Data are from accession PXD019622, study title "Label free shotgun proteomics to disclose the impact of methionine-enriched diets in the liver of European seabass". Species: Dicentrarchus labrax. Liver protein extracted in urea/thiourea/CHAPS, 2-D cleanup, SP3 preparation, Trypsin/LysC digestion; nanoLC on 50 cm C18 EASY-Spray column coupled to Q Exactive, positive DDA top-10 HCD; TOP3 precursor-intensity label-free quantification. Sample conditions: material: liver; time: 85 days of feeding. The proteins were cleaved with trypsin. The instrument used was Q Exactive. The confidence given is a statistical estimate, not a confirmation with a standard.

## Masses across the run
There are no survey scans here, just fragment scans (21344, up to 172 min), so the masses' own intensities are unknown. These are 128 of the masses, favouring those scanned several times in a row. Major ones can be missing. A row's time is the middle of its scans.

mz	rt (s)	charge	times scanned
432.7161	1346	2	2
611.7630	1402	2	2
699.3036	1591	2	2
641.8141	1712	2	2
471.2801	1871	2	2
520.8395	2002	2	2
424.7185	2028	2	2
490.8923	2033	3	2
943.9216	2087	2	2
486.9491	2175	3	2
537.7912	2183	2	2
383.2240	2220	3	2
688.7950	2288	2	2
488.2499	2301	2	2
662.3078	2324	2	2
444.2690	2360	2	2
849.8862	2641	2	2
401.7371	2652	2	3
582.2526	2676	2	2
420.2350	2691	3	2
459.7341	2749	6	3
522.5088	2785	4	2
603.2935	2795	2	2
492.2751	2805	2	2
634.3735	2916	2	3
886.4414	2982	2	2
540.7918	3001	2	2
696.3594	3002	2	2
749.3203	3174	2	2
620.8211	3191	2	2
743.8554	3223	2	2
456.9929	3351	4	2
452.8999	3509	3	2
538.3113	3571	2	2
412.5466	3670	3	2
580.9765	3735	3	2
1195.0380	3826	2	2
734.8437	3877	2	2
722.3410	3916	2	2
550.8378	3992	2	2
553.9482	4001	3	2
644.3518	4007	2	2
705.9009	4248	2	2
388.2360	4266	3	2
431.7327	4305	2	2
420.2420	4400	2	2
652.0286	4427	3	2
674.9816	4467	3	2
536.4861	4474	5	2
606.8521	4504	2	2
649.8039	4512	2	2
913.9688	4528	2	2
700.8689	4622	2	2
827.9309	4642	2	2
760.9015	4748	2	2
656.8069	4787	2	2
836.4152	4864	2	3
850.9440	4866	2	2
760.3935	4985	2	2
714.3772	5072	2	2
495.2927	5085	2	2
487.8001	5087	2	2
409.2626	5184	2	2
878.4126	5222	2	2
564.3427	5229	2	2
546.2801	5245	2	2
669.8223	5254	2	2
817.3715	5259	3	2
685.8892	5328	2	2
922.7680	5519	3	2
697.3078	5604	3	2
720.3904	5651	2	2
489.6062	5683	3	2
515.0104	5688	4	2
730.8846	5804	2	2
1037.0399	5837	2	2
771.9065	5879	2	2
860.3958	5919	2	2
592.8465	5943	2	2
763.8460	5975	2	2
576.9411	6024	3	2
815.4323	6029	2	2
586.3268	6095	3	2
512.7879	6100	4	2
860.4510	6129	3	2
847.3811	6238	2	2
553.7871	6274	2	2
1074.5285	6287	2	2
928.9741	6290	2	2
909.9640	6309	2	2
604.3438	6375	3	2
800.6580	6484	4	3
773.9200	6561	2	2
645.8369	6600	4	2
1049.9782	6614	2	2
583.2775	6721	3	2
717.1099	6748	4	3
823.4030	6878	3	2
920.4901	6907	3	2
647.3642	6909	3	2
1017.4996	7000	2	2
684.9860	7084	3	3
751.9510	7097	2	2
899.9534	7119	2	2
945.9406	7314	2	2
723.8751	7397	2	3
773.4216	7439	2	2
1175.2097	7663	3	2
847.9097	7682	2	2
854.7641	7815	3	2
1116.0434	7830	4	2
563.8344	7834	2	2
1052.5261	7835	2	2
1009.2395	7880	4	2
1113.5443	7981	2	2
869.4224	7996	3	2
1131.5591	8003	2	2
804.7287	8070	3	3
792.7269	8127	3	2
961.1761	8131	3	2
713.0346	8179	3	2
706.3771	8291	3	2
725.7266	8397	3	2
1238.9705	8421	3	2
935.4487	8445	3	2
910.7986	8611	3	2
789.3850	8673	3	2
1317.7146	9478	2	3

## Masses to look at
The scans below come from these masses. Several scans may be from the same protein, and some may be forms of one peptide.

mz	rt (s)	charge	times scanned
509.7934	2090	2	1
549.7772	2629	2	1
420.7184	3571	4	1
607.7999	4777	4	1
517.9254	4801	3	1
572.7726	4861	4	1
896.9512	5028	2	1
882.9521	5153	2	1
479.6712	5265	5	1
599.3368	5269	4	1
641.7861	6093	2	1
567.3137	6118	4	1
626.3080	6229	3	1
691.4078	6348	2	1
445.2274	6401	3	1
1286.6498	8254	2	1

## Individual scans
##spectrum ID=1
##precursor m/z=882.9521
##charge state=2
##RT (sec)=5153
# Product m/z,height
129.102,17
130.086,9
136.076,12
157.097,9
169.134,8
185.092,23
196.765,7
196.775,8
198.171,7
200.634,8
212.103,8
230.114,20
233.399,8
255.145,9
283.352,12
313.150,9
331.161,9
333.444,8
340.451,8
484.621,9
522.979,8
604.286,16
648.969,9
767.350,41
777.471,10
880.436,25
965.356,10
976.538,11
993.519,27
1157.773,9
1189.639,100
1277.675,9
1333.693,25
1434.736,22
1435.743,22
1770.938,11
Peak labels:
y6+: 604.286
y7+ +Y: 767.350
y8+ +L: 880.436
y9+ +L: 993.519
y11+ +PV: 1189.639
y13+ +GS: 1333.693
y14+ +T: 1434.736
b3+ +TTQ: 331.161
y2-NH3+: 255.145
b2-H2O+: 185.092
b3-H2O+: 313.150
int(TQ-H2O): 212.103
int(TQ): 230.114
immonium Y: 136.076
y14+ M+1: 1435.743
Candidate sequences: {"TTQTGSPVLLYSGGMPR": "90%"}

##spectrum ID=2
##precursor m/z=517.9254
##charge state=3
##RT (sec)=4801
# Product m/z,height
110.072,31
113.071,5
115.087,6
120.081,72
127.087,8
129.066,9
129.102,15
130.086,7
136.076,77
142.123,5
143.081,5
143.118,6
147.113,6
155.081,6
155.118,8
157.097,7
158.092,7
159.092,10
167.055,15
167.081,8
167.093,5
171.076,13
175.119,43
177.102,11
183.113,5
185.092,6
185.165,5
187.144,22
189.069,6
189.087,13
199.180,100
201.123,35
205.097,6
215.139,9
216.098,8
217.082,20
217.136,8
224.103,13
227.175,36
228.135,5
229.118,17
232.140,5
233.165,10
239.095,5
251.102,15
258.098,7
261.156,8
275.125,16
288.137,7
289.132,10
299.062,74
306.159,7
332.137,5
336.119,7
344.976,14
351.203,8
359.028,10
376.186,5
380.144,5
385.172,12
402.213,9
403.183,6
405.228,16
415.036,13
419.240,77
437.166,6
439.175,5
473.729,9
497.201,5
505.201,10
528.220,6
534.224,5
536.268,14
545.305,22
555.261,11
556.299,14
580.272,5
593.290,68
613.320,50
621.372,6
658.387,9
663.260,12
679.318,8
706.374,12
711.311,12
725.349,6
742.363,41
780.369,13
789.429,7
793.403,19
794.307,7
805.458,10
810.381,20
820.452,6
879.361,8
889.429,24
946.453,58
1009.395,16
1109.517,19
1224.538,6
Peak labels:
y1+ +R: 175.119
y3+ +PF: 419.240
y4+ +H: 556.299
y5+ +G: 613.320
y6+ +E: 742.363
y7+ +F: 889.429
y8+ +G: 946.453
y8++: 473.729
y9+ +Y: 1109.517
y9++: 555.261
y10+ +D: 1224.538
b2+ +IL: 227.175
y1-NH3+: 158.092
y3-NH3+: 402.213
a2+: 199.180
int(GF-CO): 177.102
int(LT-CO): 187.144
int(TD-CO): 189.087
int(GF): 205.097
int(LT): 215.139
int(TD): 217.082
int(DYG): 336.119
int(TDY): 380.144
int(TDYG): 437.166
int(YGFE): 497.201
immonium H: 110.072
immonium F: 120.081
immonium Y: 136.076
Candidate sequences: {"ILTDYGFEGHPFR": "99%"}
Apparently also in the isolation window: DLFLGQVNK (2+), giving y1+ 147.113, b2+ 229.118, y2+ 261.156, b3+ 376.186, y5+ 545.305, y6+ 658.387, y7+ 805.458

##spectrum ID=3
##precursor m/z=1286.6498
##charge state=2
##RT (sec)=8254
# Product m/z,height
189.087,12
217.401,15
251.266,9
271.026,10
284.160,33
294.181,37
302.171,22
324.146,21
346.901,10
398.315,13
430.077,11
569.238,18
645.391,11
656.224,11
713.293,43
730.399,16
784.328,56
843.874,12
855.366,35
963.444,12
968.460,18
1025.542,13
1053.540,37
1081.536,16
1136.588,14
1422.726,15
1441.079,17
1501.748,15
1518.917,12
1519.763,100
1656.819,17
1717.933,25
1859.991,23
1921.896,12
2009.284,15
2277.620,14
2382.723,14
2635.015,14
Peak labels:
y2+ +FK: 294.181
y4+ +C(+57.02)D: 569.238
y6+ +GS: 713.293
y7+ +A: 784.328
y8+ +A: 855.366
y9+ +L: 968.460
y10+ +L: 1081.536
y14+: 1519.763
y15+ +H: 1656.819
b2+ +ST: 189.087
b3+ +I: 302.171
b7+: 730.399
b9+ +WH: 1053.540
b15+: 1717.933
b17+ +AA: 1859.991
y14-H2O+: 1501.748
b3-H2O+: 284.160
a9+: 1025.542
int(WH): 324.146
Candidate sequences: {"STILSLDWHPNNILLAAGSC(+57.02)DFK": "99%"}

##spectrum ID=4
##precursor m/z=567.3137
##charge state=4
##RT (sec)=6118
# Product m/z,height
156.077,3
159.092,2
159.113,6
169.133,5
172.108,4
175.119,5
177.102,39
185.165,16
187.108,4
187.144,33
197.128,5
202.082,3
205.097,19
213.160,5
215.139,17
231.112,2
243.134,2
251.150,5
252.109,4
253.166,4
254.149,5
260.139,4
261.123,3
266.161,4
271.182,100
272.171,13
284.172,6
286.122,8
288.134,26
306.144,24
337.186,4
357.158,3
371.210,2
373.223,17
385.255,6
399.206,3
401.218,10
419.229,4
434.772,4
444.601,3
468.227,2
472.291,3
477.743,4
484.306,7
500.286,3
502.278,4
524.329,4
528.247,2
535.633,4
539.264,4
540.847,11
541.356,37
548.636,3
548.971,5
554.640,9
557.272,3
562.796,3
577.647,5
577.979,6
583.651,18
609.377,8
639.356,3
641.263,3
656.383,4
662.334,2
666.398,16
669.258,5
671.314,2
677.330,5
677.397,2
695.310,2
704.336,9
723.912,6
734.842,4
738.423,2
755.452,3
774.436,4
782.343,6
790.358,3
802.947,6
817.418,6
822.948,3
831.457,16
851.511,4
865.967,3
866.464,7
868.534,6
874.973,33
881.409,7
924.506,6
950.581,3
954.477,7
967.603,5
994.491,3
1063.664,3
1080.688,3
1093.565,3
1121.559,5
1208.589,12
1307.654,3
Peak labels:
y1+ +R: 175.119
y2+ +P: 272.171
y4+ +LR: 541.356
y4++: 271.182
y5+ +D: 656.383
y6+ +V: 755.452
y7+ +L: 868.534
y7++: 434.772
y8+ +V: 967.603
y8++: 484.306
y9+ +L: 1080.688
y9++: 540.847
y10++ +H: 609.377
y11++ +N: 666.398
y11+++: 444.601
y12++ +D: 723.912
y13++ +T: 774.436
y14++ +G: 802.947
y14+++: 535.633
y15++ +G: 831.457
y15+++: 554.640
y16++ +S: 874.973
y16+++: 583.651
y17++ +V: 924.506
b2+ +GF: 205.097
b3+ +T: 306.144
b4+ +L: 419.229
y4-NH3+: 524.329
y5-NH3+: 639.356
y6-NH3+: 738.423
y7-NH3+: 851.511
y8-NH3+: 950.581
y9-NH3+: 1063.664
y15-NH3++: 822.948
y16-H2O++: 865.967
y16-NH3++: 866.464
b3-H2O+: 288.134
b4-H2O+: 401.218
b5-H2O+: 500.286
a2+: 177.102
int(VS-CO): 159.113
int(LV-CO): 185.165
int(VS): 187.108
int(TL-CO): 187.144
int(TL-H2O): 197.128
int(SGG): 202.082
int(LV): 213.160
int(TL): 215.139
int(HL): 251.150
int(NH): 252.109
Candidate sequences: {"GFTLVSGGTDNHLVLVDLRPR": "99%"}
Apparently also in the isolation window: ASLPGMLEDGGDGLHISDAFHK (4+), giving y2+ 284.172, y4+ 502.278, b6+ 557.272, y6+ 704.336, y7+ 817.418, y8+ 954.477

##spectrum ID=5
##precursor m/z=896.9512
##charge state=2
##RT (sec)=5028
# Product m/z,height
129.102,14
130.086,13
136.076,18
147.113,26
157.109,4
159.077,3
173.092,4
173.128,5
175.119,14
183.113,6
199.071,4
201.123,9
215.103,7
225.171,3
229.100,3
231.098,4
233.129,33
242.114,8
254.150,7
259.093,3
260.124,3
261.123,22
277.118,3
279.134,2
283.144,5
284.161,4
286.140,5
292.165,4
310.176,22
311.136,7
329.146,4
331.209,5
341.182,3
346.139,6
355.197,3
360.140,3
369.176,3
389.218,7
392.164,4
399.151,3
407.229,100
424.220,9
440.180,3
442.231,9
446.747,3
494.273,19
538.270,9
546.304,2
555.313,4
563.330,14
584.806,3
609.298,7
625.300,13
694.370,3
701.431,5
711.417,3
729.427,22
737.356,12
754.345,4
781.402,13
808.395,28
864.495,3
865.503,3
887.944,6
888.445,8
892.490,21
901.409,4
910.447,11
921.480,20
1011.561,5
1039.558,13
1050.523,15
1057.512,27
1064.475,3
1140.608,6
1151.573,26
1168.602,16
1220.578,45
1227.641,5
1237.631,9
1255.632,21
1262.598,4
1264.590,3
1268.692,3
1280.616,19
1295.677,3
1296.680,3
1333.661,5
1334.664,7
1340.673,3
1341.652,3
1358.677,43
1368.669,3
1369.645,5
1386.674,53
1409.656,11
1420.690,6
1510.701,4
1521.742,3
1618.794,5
Peak labels:
y1+ +K: 147.113
y2+ +Y: 310.176
y3+ +P: 407.229
y4+ +M: 538.270
y5+ +S: 625.300
y6+ +E: 754.345
y7+ +F: 901.409
y8+ +Y: 1064.475
y10+ +SI: 1264.590
b7+: 729.427
b8+ +Y: 892.490
b8++: 446.747
b9+ +F: 1039.558
b10+ +E: 1168.602
b10++: 584.806
b11+ +S: 1255.632
b12+ +M: 1386.674
y1-H2O+: 129.102
y1-NH3+: 130.086
y2-H2O+: 292.165
y3-H2O+: 389.218
y14-H2O+: 1618.794
b7-H2O+: 711.417
b10-NH3+: 1151.573
b11-H2O+: 1237.631
b12-H2O+: 1368.669
b12-NH3+: 1369.645
a7+: 701.431
a8+: 864.495
a9+: 1011.561
a10+: 1140.608
a11+: 1227.641
a12+: 1358.677
precursor-H2O++: 887.944
precursor-NH3++: 888.445
int(SA): 159.077
int(AT): 173.092
int(IS-CO): 173.128
int(IS-H2O): 183.113
int(IS): 201.123
int(MP): 229.100
int(PY-CO): 233.129
int(SAT-H2O): 242.114
int(SAT): 260.124
int(PY): 261.123
int(FE): 277.118
int(MPY): 392.164
int(IYF): 424.220
int(YFE): 440.180
immonium Y: 136.076
a8+ M+1: 865.503
Candidate sequences: {"RISATSIYFESMPYK": "99%"}

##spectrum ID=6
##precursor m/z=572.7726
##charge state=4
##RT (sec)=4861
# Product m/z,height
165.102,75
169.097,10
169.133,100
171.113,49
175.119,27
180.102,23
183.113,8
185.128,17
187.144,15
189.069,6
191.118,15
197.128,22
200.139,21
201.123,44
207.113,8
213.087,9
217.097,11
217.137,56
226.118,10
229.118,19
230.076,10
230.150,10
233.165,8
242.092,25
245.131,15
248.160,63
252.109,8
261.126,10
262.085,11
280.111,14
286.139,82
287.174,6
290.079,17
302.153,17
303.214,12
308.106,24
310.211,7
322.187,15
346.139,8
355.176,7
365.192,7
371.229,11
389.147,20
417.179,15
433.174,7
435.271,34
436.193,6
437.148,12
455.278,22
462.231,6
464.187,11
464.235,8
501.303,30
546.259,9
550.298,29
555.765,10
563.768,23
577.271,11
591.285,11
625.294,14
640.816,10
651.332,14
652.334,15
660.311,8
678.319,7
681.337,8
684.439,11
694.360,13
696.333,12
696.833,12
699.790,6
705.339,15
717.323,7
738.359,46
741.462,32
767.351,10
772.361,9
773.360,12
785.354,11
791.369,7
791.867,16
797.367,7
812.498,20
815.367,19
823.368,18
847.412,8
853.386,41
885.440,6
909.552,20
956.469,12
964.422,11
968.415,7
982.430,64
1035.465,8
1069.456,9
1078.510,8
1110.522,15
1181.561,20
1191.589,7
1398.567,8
Peak labels:
y2+ +TK: 248.160
y4+ +TD: 464.235
y8+: 968.415
y9+ +T: 1069.456
y11++ +HL: 660.311
y13++ +GG: 717.323
y15++ +PD: 823.368
y17+++ +DL: 625.294
b2+ +IM: 245.131
b3+ +G: 302.153
y2-H2O+: 230.150
y7-CH4SO+: 767.351
y15-CH4SO++: 791.369
a2+: 217.137
Candidate sequences: {"IMGLDLPDGGHLTHGYM(+15.99)TDTK": "85%", "IMGLDLPDGGHLTH(+15.99)GYMTDTK": "5%"}
The fragments leave the site open.

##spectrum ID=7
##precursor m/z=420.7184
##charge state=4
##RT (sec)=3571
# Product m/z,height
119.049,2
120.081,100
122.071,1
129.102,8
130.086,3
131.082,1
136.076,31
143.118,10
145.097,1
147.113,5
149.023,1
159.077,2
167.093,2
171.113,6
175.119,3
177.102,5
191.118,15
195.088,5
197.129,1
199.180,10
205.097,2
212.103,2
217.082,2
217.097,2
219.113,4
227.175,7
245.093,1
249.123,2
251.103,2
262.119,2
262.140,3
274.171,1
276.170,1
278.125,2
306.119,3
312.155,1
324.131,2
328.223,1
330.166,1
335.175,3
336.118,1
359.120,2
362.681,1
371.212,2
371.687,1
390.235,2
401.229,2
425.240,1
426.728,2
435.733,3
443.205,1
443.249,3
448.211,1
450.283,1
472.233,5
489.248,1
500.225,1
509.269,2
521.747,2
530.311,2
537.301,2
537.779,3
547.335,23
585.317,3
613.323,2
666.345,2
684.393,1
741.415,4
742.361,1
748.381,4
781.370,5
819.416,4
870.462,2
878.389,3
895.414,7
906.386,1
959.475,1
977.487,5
Against scan 2, this peptide measures about 128.09 Da heavier. Recurring here: that scan's b2+. Shifted by that mass, divided by the ion's charge: that scan's y3+ to 547.335 (y4+ here), y4+ to 684.393 (y5+ here), y5+ to 741.415 (y6+ here), y6+ to 870.462 (y7+ here), y8++ to 537.779 (y9++ here).
Peak labels:
y1+ +K: 147.113
y3+ +FR: 450.283
y4+ +P: 547.335
y4++: 274.171
y5+ +H: 684.393
y6+ +G: 741.415
y6++: 371.212
y7+ +E: 870.462
y7++: 435.733
y8++ +F: 509.269
y9++ +G: 537.779
b2+ +IL: 227.175
b3+ +T: 328.223
b4+ +D: 443.249
y1-H2O+: 129.102
y1-NH3+: 130.086
y4-NH3+: 530.311
y7-H2O++: 426.728
b4-H2O+: 425.240
a2+: 199.180
int(GH-CO): 167.093
int(GF-CO): 177.102
int(GH): 195.088
int(GF): 205.097
int(TD): 217.082
int(EGH-H2O): 306.119
int(LTD-H2O): 312.155
int(EGH): 324.131
int(LTD): 330.166
int(DYG): 336.118
int(PFR): 401.229
immonium F: 120.081
immonium Y: 136.076
Candidate sequences: {"ILTDYGFEGHPFRK": "99%"}
Apparently also in the isolation window: FAFNDEFKDK (3+), giving b2+ 219.113, y2+ 262.140, y3+ 390.235, y4+ 537.301, y5+ 666.345, y6+ 781.370, y7+ 895.414

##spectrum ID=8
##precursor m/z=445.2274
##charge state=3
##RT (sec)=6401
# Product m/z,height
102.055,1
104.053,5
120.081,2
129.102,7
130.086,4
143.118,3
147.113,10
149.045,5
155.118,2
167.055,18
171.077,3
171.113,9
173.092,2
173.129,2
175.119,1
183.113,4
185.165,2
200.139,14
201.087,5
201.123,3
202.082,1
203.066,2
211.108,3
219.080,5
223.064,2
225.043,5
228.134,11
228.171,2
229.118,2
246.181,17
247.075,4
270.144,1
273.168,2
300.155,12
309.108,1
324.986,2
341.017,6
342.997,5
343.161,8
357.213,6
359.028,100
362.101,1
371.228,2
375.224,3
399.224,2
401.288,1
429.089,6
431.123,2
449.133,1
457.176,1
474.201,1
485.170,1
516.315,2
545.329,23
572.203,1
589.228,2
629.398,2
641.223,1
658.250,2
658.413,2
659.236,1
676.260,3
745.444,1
Peak labels:
y1+ +K: 147.113
y2+ +V: 246.181
y3+ +E: 375.224
y5+ +VA: 545.329
y5++: 273.168
y6+ +I: 658.413
y7+ +S: 745.444
b2+ +NL: 228.134
b3+ +D: 343.161
b4+ +M: 474.201
b5+ +D: 589.228
b6+ +S: 676.260
y1-H2O+: 129.102
y1-NH3+: 130.086
y2-H2O+: 228.171
y3-H2O+: 357.213
b2-NH3+: 211.108
b4-NH3+: 457.176
b5-NH3+: 572.203
b6-H2O+: 658.250
b6-NH3+: 659.236
a2+: 200.139
int(VAE): 300.155
int(DMD): 362.101
int(SIVA): 371.228
int(VAEV): 399.224
int(DMDS): 449.133
immonium E: 102.055
immonium M: 104.053
Candidate sequences: {"NLDMDSIVAEVK": "99%"}

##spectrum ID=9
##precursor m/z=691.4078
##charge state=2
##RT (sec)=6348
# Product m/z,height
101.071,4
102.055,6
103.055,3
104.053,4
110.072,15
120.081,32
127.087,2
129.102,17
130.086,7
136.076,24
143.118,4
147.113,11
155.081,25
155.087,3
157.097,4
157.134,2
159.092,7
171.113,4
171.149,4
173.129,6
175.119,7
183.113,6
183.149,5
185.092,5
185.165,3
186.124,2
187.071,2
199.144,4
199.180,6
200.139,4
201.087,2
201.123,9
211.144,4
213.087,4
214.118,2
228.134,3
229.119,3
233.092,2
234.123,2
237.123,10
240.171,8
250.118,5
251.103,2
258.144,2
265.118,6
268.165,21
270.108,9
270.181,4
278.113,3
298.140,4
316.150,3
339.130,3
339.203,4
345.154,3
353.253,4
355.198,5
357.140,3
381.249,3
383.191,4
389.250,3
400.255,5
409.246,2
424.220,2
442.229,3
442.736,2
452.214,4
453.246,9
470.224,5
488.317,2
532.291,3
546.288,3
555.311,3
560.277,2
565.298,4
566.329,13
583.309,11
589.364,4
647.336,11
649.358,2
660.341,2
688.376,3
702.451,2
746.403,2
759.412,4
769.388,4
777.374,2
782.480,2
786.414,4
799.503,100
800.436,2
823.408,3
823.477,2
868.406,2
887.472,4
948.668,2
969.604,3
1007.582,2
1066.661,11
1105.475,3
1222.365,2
Peak labels:
y1+ +R: 175.119
y3+ +LT: 389.250
y4+ +V: 488.317
y5+ +T: 589.364
y6+ +I: 702.451
y7+ +P: 799.503
y7++: 400.255
y9+ +GI: 969.604
y10+ +P: 1066.661
b2+ +LS: 201.123
b3+ +D: 316.150
b5+ +PG: 470.224
b6+ +I: 583.309
y7-NH3+: 782.480
b2-H2O+: 183.113
b3-H2O+: 298.140
b5-H2O+: 452.214
b6-H2O+: 565.298
a2+: 173.129
a5+: 442.229
a6+: 555.311
int(PGI): 268.165
int(DPG): 270.108
int(SDPG): 357.140
int(GIPI): 381.249
int(DPGI): 383.191
Candidate sequences: {"LSDPGIPITVLTR": "99%"}

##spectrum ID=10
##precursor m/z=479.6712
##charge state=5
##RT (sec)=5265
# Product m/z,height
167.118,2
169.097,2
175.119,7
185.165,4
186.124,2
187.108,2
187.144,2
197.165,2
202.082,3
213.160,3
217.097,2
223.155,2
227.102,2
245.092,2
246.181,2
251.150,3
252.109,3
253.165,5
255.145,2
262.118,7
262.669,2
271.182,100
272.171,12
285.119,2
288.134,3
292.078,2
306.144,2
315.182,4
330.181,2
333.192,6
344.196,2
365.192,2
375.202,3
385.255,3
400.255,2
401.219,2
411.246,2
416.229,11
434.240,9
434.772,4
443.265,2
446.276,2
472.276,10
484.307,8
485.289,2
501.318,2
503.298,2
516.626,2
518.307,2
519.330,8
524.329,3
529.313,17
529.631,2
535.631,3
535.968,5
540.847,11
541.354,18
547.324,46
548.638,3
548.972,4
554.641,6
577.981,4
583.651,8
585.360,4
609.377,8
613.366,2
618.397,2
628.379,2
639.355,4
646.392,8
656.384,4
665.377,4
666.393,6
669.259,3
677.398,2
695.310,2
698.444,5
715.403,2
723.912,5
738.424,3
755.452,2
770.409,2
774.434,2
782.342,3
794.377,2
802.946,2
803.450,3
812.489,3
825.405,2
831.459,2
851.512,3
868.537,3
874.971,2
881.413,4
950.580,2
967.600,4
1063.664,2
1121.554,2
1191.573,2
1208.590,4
Relative to scan 4, the neutral mass is about 128.09 Da heavier. The peaks in common include scan 4's y12++, y13++, y14++, y14+++, y15++, y15+++, y16++ and y16+++. Shifted by that mass: that scan's b2+ to 333.192 (b3+ here), b3+ to 434.240 (b4+ here), b4+ to 547.324 (b5+ here).
Peak labels:
y1+ +R: 175.119
y2+ +P: 272.171
y4+ +LR: 541.354
y4++: 271.182
y5+ +D: 656.384
y6+ +V: 755.452
y7+ +L: 868.537
y7++: 434.772
y8+ +V: 967.600
y8++: 484.307
y9++ +L: 540.847
y10++ +H: 609.377
y11++ +N: 666.393
y12++ +D: 723.912
y13++ +T: 774.434
y13+++: 516.626
y14++ +G: 802.946
y14+++: 535.631
y15++ +G: 831.459
y15+++: 554.641
y16++ +S: 874.971
y16+++: 583.651
b2+ +KG: 186.124
b3+ +F: 333.192
b4+ +T: 434.240
b5+ +L: 547.324
b6+ +V: 646.392
y2-NH3+: 255.145
y3-NH3+: 411.246
y4-NH3+: 524.329
y4-NH3++: 262.669
y5-NH3+: 639.355
y6-NH3+: 738.424
y7-NH3+: 851.512
y8-NH3+: 950.580
y9-NH3+: 1063.664
b2-NH3+: 169.097
b3-H2O+: 315.182
b4-H2O+: 416.229
b5-H2O+: 529.313
b6-H2O+: 628.379
a5+: 519.330
a6+: 618.397
int(LV-CO): 185.165
int(VS): 187.108
int(SGG): 202.082
int(LV): 213.160
int(HL-CO): 223.155
int(HL): 251.150
int(NH): 252.109
int(GFT-H2O): 288.134
int(GFT): 306.144
int(NHL): 365.192
y14+++ M+1: 535.968
y14++ M+1: 803.450
Candidate sequences: {"KGFTLVSGGTDNHLVLVDLRPR": "99%"}

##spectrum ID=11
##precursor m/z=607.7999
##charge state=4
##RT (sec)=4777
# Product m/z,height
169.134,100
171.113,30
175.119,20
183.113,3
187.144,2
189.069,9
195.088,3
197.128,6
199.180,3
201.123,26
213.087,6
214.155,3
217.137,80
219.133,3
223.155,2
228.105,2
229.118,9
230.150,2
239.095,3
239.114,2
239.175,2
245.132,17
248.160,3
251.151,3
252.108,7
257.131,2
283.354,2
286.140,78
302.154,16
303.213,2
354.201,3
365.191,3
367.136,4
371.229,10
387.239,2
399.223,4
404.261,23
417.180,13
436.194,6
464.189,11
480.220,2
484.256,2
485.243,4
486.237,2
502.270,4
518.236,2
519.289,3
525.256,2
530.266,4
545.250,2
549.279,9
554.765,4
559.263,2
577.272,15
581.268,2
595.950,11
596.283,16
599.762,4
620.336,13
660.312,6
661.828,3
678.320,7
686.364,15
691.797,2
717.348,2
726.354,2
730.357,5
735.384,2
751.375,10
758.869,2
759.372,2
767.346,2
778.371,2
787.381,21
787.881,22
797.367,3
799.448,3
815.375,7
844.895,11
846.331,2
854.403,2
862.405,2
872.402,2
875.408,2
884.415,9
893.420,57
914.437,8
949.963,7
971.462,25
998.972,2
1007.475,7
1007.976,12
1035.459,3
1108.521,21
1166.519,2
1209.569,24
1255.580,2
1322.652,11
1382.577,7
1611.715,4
Against scan 6, the neutral mass is about 140.11 Da heavier. The peaks in common include that scan's b2+ and b3+. Moved by the same mass, divided by the ion's charge: scan 6's y8+ to 1108.521 (y9+ here), y9+ to 1209.569 (y10+ here), y11++ to 730.357 (y12++ here), y13++ to 787.381 (y14++ here), y15++ to 893.420 (y16++ here).
Peak labels:
y1+ +R: 175.119
y2+ +K: 303.213
y3+ +T: 404.261
y4+ +D: 519.289
y5+ +T: 620.336
y6+ +M: 751.375
y7+ +Y: 914.437
y8+ +G: 971.462
y8++: 486.237
y9+ +H: 1108.521
y9++: 554.765
y10+ +T: 1209.569
y11+ +L: 1322.652
y11++: 661.828
y12++ +H: 730.357
y13++ +G: 758.869
y14++ +G: 787.381
y14+++: 525.256
y15++ +D: 844.895
y16++ +P: 893.420
y16+++: 595.950
y17++ +L: 949.963
y18++ +D: 1007.475
b2+ +IM: 245.132
b3+ +G: 302.154
b5+ +LD: 530.266
y3-NH3+: 387.239
y10-H2O++: 596.283
y14-H2O++: 778.371
y16-H2O++: 884.415
y18-NH3++: 998.972
a2+: 217.137
a5+: 502.270
int(GL): 171.113
int(MG): 189.069
int(GH): 195.088
int(LD-CO): 201.123
int(PD): 213.087
int(HL-CO): 223.155
int(LD): 229.118
int(TK): 230.150
int(TH): 239.114
int(HL): 251.151
int(GGH): 252.108
int(GLD): 286.140
int(GGHL): 365.191
int(DGGH): 367.136
int(GLDL): 399.223
int(MGLD): 417.180
int(PDGGH): 464.189
int(PDGGHL): 577.272
y13++ M+1: 759.372
y14++ M+1: 787.881
y18++ M+1: 1007.976
Candidate sequences: {"IMGLDLPDGGHLTHGYMTDTKR": "99%"}

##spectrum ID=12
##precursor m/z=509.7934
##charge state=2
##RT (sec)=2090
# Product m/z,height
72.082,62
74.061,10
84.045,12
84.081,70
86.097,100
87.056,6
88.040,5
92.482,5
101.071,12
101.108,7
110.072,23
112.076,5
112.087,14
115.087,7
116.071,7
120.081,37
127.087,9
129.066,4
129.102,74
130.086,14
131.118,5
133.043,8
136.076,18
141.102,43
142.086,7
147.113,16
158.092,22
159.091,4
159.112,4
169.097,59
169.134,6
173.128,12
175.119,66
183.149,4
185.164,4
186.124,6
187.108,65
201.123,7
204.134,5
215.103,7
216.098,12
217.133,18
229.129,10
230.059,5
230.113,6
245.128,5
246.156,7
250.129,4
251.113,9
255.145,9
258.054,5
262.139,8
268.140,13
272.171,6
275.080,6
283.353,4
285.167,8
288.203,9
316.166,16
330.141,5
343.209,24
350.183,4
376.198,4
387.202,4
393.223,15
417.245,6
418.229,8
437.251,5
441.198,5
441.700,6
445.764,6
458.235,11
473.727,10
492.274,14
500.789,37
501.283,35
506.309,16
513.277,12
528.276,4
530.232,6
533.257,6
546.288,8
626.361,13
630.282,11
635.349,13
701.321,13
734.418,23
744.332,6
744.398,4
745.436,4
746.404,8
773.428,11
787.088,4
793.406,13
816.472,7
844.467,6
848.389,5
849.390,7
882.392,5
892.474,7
Peak labels:
y1+ +R: 175.119
y2+ +A: 246.156
y3+ +F: 393.223
y4+ +L: 506.309
y5+ +E: 635.349
y6+ +V: 734.418
y7++ +R: 445.764
b2+ +QR: 285.167
b4+ +VE: 513.277
b5+ +L: 626.361
b6+ +F: 773.428
b7+ +A: 844.467
y1-NH3+: 158.092
y2-NH3+: 229.129
y3-NH3+: 376.198
y7-NH3++: 437.251
b2-NH3+: 268.140
a1+: 101.071
a6+: 745.436
a7+: 816.472
precursor-H2O++: 500.789
precursor-NH3++: 501.283
immonium V: 72.082
immonium E-H2O: 84.045
immonium L/I: 86.097
immonium R-NH3: 112.087
immonium F: 120.081
Candidate sequences: {"QRVELFAR": "99%"}

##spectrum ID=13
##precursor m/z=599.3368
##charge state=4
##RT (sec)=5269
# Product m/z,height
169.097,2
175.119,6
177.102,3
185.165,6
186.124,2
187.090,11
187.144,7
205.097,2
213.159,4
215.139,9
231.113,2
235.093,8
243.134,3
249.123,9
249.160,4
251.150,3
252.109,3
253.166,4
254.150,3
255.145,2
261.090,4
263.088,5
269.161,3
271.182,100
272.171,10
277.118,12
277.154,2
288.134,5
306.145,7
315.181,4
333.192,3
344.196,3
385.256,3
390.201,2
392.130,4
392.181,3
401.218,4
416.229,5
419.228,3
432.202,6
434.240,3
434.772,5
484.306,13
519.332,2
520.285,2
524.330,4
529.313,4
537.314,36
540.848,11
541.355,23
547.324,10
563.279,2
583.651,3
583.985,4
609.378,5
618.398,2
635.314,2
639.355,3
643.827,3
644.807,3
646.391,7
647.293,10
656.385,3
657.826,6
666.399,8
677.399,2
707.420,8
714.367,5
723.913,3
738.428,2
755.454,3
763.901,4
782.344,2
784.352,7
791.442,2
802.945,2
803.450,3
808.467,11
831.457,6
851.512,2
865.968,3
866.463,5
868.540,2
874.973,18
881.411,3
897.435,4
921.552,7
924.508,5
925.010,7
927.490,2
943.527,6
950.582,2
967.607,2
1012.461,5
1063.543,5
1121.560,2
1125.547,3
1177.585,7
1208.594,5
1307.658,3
Same neutral mass as scan 10, in a different charge state and at about the same time. The peaks in common include that scan's y9++, y10++, y11++, y12++, y14++, y15++, y16++ and y16+++.
Peak labels:
y1+ +R: 175.119
y2+ +P: 272.171
y4+ +LR: 541.355
y4++: 271.182
y5+ +D: 656.385
y6+ +V: 755.454
y7+ +L: 868.540
y7++: 434.772
y8+ +V: 967.607
y8++: 484.306
y9++ +L: 540.848
y10++ +H: 609.378
y11++ +N: 666.399
y12++ +D: 723.913
y14++ +GT: 802.945
y15++ +G: 831.457
y16++ +S: 874.973
y16+++: 583.651
y17++ +V: 924.508
b2+ +KG: 186.124
b3+ +F: 333.192
b4+ +T: 434.240
b5+ +L: 547.324
b6+ +V: 646.391
b11+: 1063.543
b12+ +N: 1177.585
b13++ +H: 657.826
b14++ +L: 714.367
b15++ +V: 763.901
b18++ +LVD: 927.490
y2-NH3+: 255.145
y4-NH3+: 524.330
y5-NH3+: 639.355
y6-NH3+: 738.428
y7-NH3+: 851.512
y8-NH3+: 950.582
y16-H2O++: 865.968
y16-NH3++: 866.463
b2-NH3+: 169.097
b3-H2O+: 315.181
b4-H2O+: 416.229
b5-H2O+: 529.313
a5+: 519.332
a6+: 618.398
int(GF-CO): 177.102
int(LV-CO): 185.165
int(TL-CO): 187.144
int(GF): 205.097
int(LV): 213.159
int(TL): 215.139
int(FT-H2O): 231.113
int(FT): 249.123
int(HL): 251.150
int(NH): 252.109
int(GFT-H2O): 288.134
int(GFT): 306.145
int(GFTL): 419.228
y16+++ M+1: 583.985
y14++ M+1: 803.450
y17++ M+1: 925.010
Candidate sequences: {"KGFTLVSGGTDNHLVLVDLRPR": "99%"}

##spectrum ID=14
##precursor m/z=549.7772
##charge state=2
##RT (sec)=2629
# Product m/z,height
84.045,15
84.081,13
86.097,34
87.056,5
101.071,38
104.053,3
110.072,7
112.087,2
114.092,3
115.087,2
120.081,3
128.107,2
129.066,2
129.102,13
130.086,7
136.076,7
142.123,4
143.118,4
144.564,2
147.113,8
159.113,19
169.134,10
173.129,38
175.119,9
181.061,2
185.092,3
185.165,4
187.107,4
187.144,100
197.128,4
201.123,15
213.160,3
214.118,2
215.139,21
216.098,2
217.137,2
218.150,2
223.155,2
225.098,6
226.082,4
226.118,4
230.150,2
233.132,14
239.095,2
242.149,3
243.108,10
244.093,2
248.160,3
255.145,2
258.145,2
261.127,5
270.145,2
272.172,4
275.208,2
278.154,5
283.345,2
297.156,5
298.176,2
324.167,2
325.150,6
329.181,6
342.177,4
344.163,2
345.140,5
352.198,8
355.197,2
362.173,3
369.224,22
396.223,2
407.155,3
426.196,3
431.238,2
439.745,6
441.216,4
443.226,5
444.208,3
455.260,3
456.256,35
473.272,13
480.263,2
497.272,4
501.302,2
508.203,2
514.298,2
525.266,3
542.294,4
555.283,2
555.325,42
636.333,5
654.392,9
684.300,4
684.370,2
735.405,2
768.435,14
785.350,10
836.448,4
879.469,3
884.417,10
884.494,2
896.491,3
Peak labels:
y1+ +K: 147.113
y2+ +M: 278.154
y3+ +Y: 441.216
y5+ +NE: 684.300
y6+ +T: 785.350
y7+ +V: 884.417
b2+ +TI: 215.139
y1-H2O+: 129.102
y1-NH3+: 130.086
y2-NH3+: 261.127
b2-H2O+: 197.128
a2+: 187.144
int(TNE): 345.140
int(NEY): 407.155
int(VTNE): 444.208
int(TNEY): 508.203
immonium E-H2O: 84.045
immonium K-NH3: 84.081
immonium L/I: 86.097
immonium N: 87.056
immonium M: 104.053
immonium Y: 136.076
Candidate sequences: {"TIVTNEYMK": "85%"}

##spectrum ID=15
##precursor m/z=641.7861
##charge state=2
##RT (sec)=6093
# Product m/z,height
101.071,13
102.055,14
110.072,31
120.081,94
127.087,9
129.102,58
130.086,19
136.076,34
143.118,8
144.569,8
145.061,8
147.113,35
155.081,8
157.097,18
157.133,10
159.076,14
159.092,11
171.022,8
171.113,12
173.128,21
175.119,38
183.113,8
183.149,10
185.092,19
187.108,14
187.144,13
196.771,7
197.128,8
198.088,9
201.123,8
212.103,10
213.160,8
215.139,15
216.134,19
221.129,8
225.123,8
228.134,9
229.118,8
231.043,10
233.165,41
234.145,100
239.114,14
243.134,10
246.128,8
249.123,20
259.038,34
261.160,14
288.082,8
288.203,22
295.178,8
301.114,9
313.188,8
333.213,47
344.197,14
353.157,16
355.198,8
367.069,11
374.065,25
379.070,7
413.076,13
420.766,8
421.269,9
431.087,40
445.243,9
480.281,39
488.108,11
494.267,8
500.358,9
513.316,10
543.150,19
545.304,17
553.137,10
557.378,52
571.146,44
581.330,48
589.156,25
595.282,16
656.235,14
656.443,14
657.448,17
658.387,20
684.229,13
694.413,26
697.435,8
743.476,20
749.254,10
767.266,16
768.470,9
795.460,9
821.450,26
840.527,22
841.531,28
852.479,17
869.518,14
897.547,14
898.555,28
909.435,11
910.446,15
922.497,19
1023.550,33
Peak labels:
y1+ +K: 147.113
y2+ +S: 234.145
y3+ +V: 333.213
y4+ +F: 480.281
y5+ +T: 581.330
y6+ +L: 694.413
y7+ +T: 795.460
y8+ +G: 852.479
b2+ +C(+39.99)D: 259.038
b3+ +D: 374.065
b4+ +G: 431.087
b5+ +G: 488.108
b6+ +T: 589.156
y1-H2O+: 129.102
y1-NH3+: 130.086
y2-H2O+: 216.134
b4-H2O+: 413.076
b6-H2O+: 571.146
b7-H2O+: 684.229
a2+: 231.043
int(DDG): 288.082
immonium F: 120.081
Candidate sequences: {"C(+39.99)DDGGTLTFVSK": "75%"}

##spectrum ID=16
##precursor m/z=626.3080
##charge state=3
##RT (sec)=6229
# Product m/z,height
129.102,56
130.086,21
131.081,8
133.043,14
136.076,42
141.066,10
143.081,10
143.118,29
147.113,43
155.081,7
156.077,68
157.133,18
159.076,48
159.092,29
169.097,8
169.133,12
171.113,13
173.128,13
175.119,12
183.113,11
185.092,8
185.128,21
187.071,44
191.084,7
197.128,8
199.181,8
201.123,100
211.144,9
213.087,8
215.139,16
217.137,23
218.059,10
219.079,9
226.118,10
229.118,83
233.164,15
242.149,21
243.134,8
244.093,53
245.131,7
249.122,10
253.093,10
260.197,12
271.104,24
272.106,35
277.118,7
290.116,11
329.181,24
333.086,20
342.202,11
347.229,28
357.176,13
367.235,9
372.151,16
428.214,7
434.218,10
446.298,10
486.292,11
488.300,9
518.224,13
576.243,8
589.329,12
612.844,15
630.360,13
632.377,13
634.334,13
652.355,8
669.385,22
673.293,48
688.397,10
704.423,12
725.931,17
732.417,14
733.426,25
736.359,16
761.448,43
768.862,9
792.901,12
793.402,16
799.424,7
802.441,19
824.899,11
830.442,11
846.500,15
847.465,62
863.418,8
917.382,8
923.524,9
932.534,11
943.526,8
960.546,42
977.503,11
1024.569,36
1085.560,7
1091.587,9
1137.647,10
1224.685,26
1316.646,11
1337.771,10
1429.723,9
Peak labels:
y1+ +H: 156.077
y2+ +D: 271.104
y3+ +T: 372.151
y5+ +GF: 576.243
y6+ +P: 673.293
y8+ +PM(+15.99): 917.382
y14++: 824.899
b2+ +VE: 229.118
b3+ +L: 342.202
y2-H2O+: 253.093
y14-CH4SO++: 792.901
a2+: 201.123
int(LFAR): 488.300
int(PGFTD): 518.224
y14-CH4SO++ M+1: 793.402
Candidate sequences: {"VELFARPFPM(+15.99)PGFTDH": "99%"}
Apparently also in the isolation window: DAGIALLSITHRPSLWK (3+), giving y1+ 147.113, b2+ 187.071, b3+ 244.093, b4+ 357.176, b5+ 428.214, y5+ 630.360, y7+ 923.524, y8+ 1024.569, y9+ 1137.647, y10+ 1224.685, y11+ 1337.771

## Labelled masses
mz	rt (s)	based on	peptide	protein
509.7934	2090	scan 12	QRVELFAR	glycine hydroxymethyltransferase (A0A8C4H6A7)
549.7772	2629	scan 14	TIVTNEYMK	pitpnb
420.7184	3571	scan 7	ILTDYGFEGHPFRK	NADH dehydrogenase [ubiquinone] iron-sulfur protein 3, mitochondrial (A0A8P4GGV7)
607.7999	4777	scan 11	IMGLDLPDGGHLTHGYMTDTKR	glycine hydroxymethyltransferase (A0A8C4H6A7)
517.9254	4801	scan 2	ILTDYGFEGHPFR	NADH dehydrogenase [ubiquinone] iron-sulfur protein 3, mitochondrial (A0A8P4GGV7)
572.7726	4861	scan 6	IMGLDLPDGGHLTHGYM(+15.99)TDTK (site uncertain)	glycine hydroxymethyltransferase (A0A8C4H6A7)
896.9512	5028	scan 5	RISATSIYFESMPYK	glycine hydroxymethyltransferase (A0A8C4H6A7)
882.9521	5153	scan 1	TTQTGSPVLLYSGGMPR	llgl1
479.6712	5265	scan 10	KGFTLVSGGTDNHLVLVDLRPR	glycine hydroxymethyltransferase (A0A8C4H6A7)
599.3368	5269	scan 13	KGFTLVSGGTDNHLVLVDLRPR	glycine hydroxymethyltransferase (A0A8C4H6A7)
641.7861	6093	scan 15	C(+39.99)DDGGTLTFVSK (uncertain)	Actin-related protein 2/3 complex subunit (A0A8C4H854), if the peptide is right
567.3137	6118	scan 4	GFTLVSGGTDNHLVLVDLRPR	glycine hydroxymethyltransferase (A0A8C4H6A7)
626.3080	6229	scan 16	VELFARPFPM(+15.99)PGFTDH	glycine hydroxymethyltransferase (A0A8C4H6A7)
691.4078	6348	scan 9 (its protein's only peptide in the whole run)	LSDPGIPITVLTR	jak1 (rests on one peptide)
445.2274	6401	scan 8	NLDMDSIVAEVK	krt5 (or a close relative)
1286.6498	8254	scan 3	STILSLDWHPNNILLAAGSC(+57.02)DFK	Actin-related protein 2/3 complex subunit (A0A8C4H854)

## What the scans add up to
- Scans 2 and 7: 2 peptides of NADH dehydrogenase [ubiquinone] iron-sulfur protein 3, mitochondrial (A0A8P4GGV7). These scans cover residues 182-195 of its 286 residues.
- Scans 4, 5, 6, 10, 11, 12, 13 and 16: 7 peptides of glycine hydroxymethyltransferase (LOC127377667, A0A8C4H6A7). These scans cover residues 160-195, 366-387 and 485-502 of its 502 residues.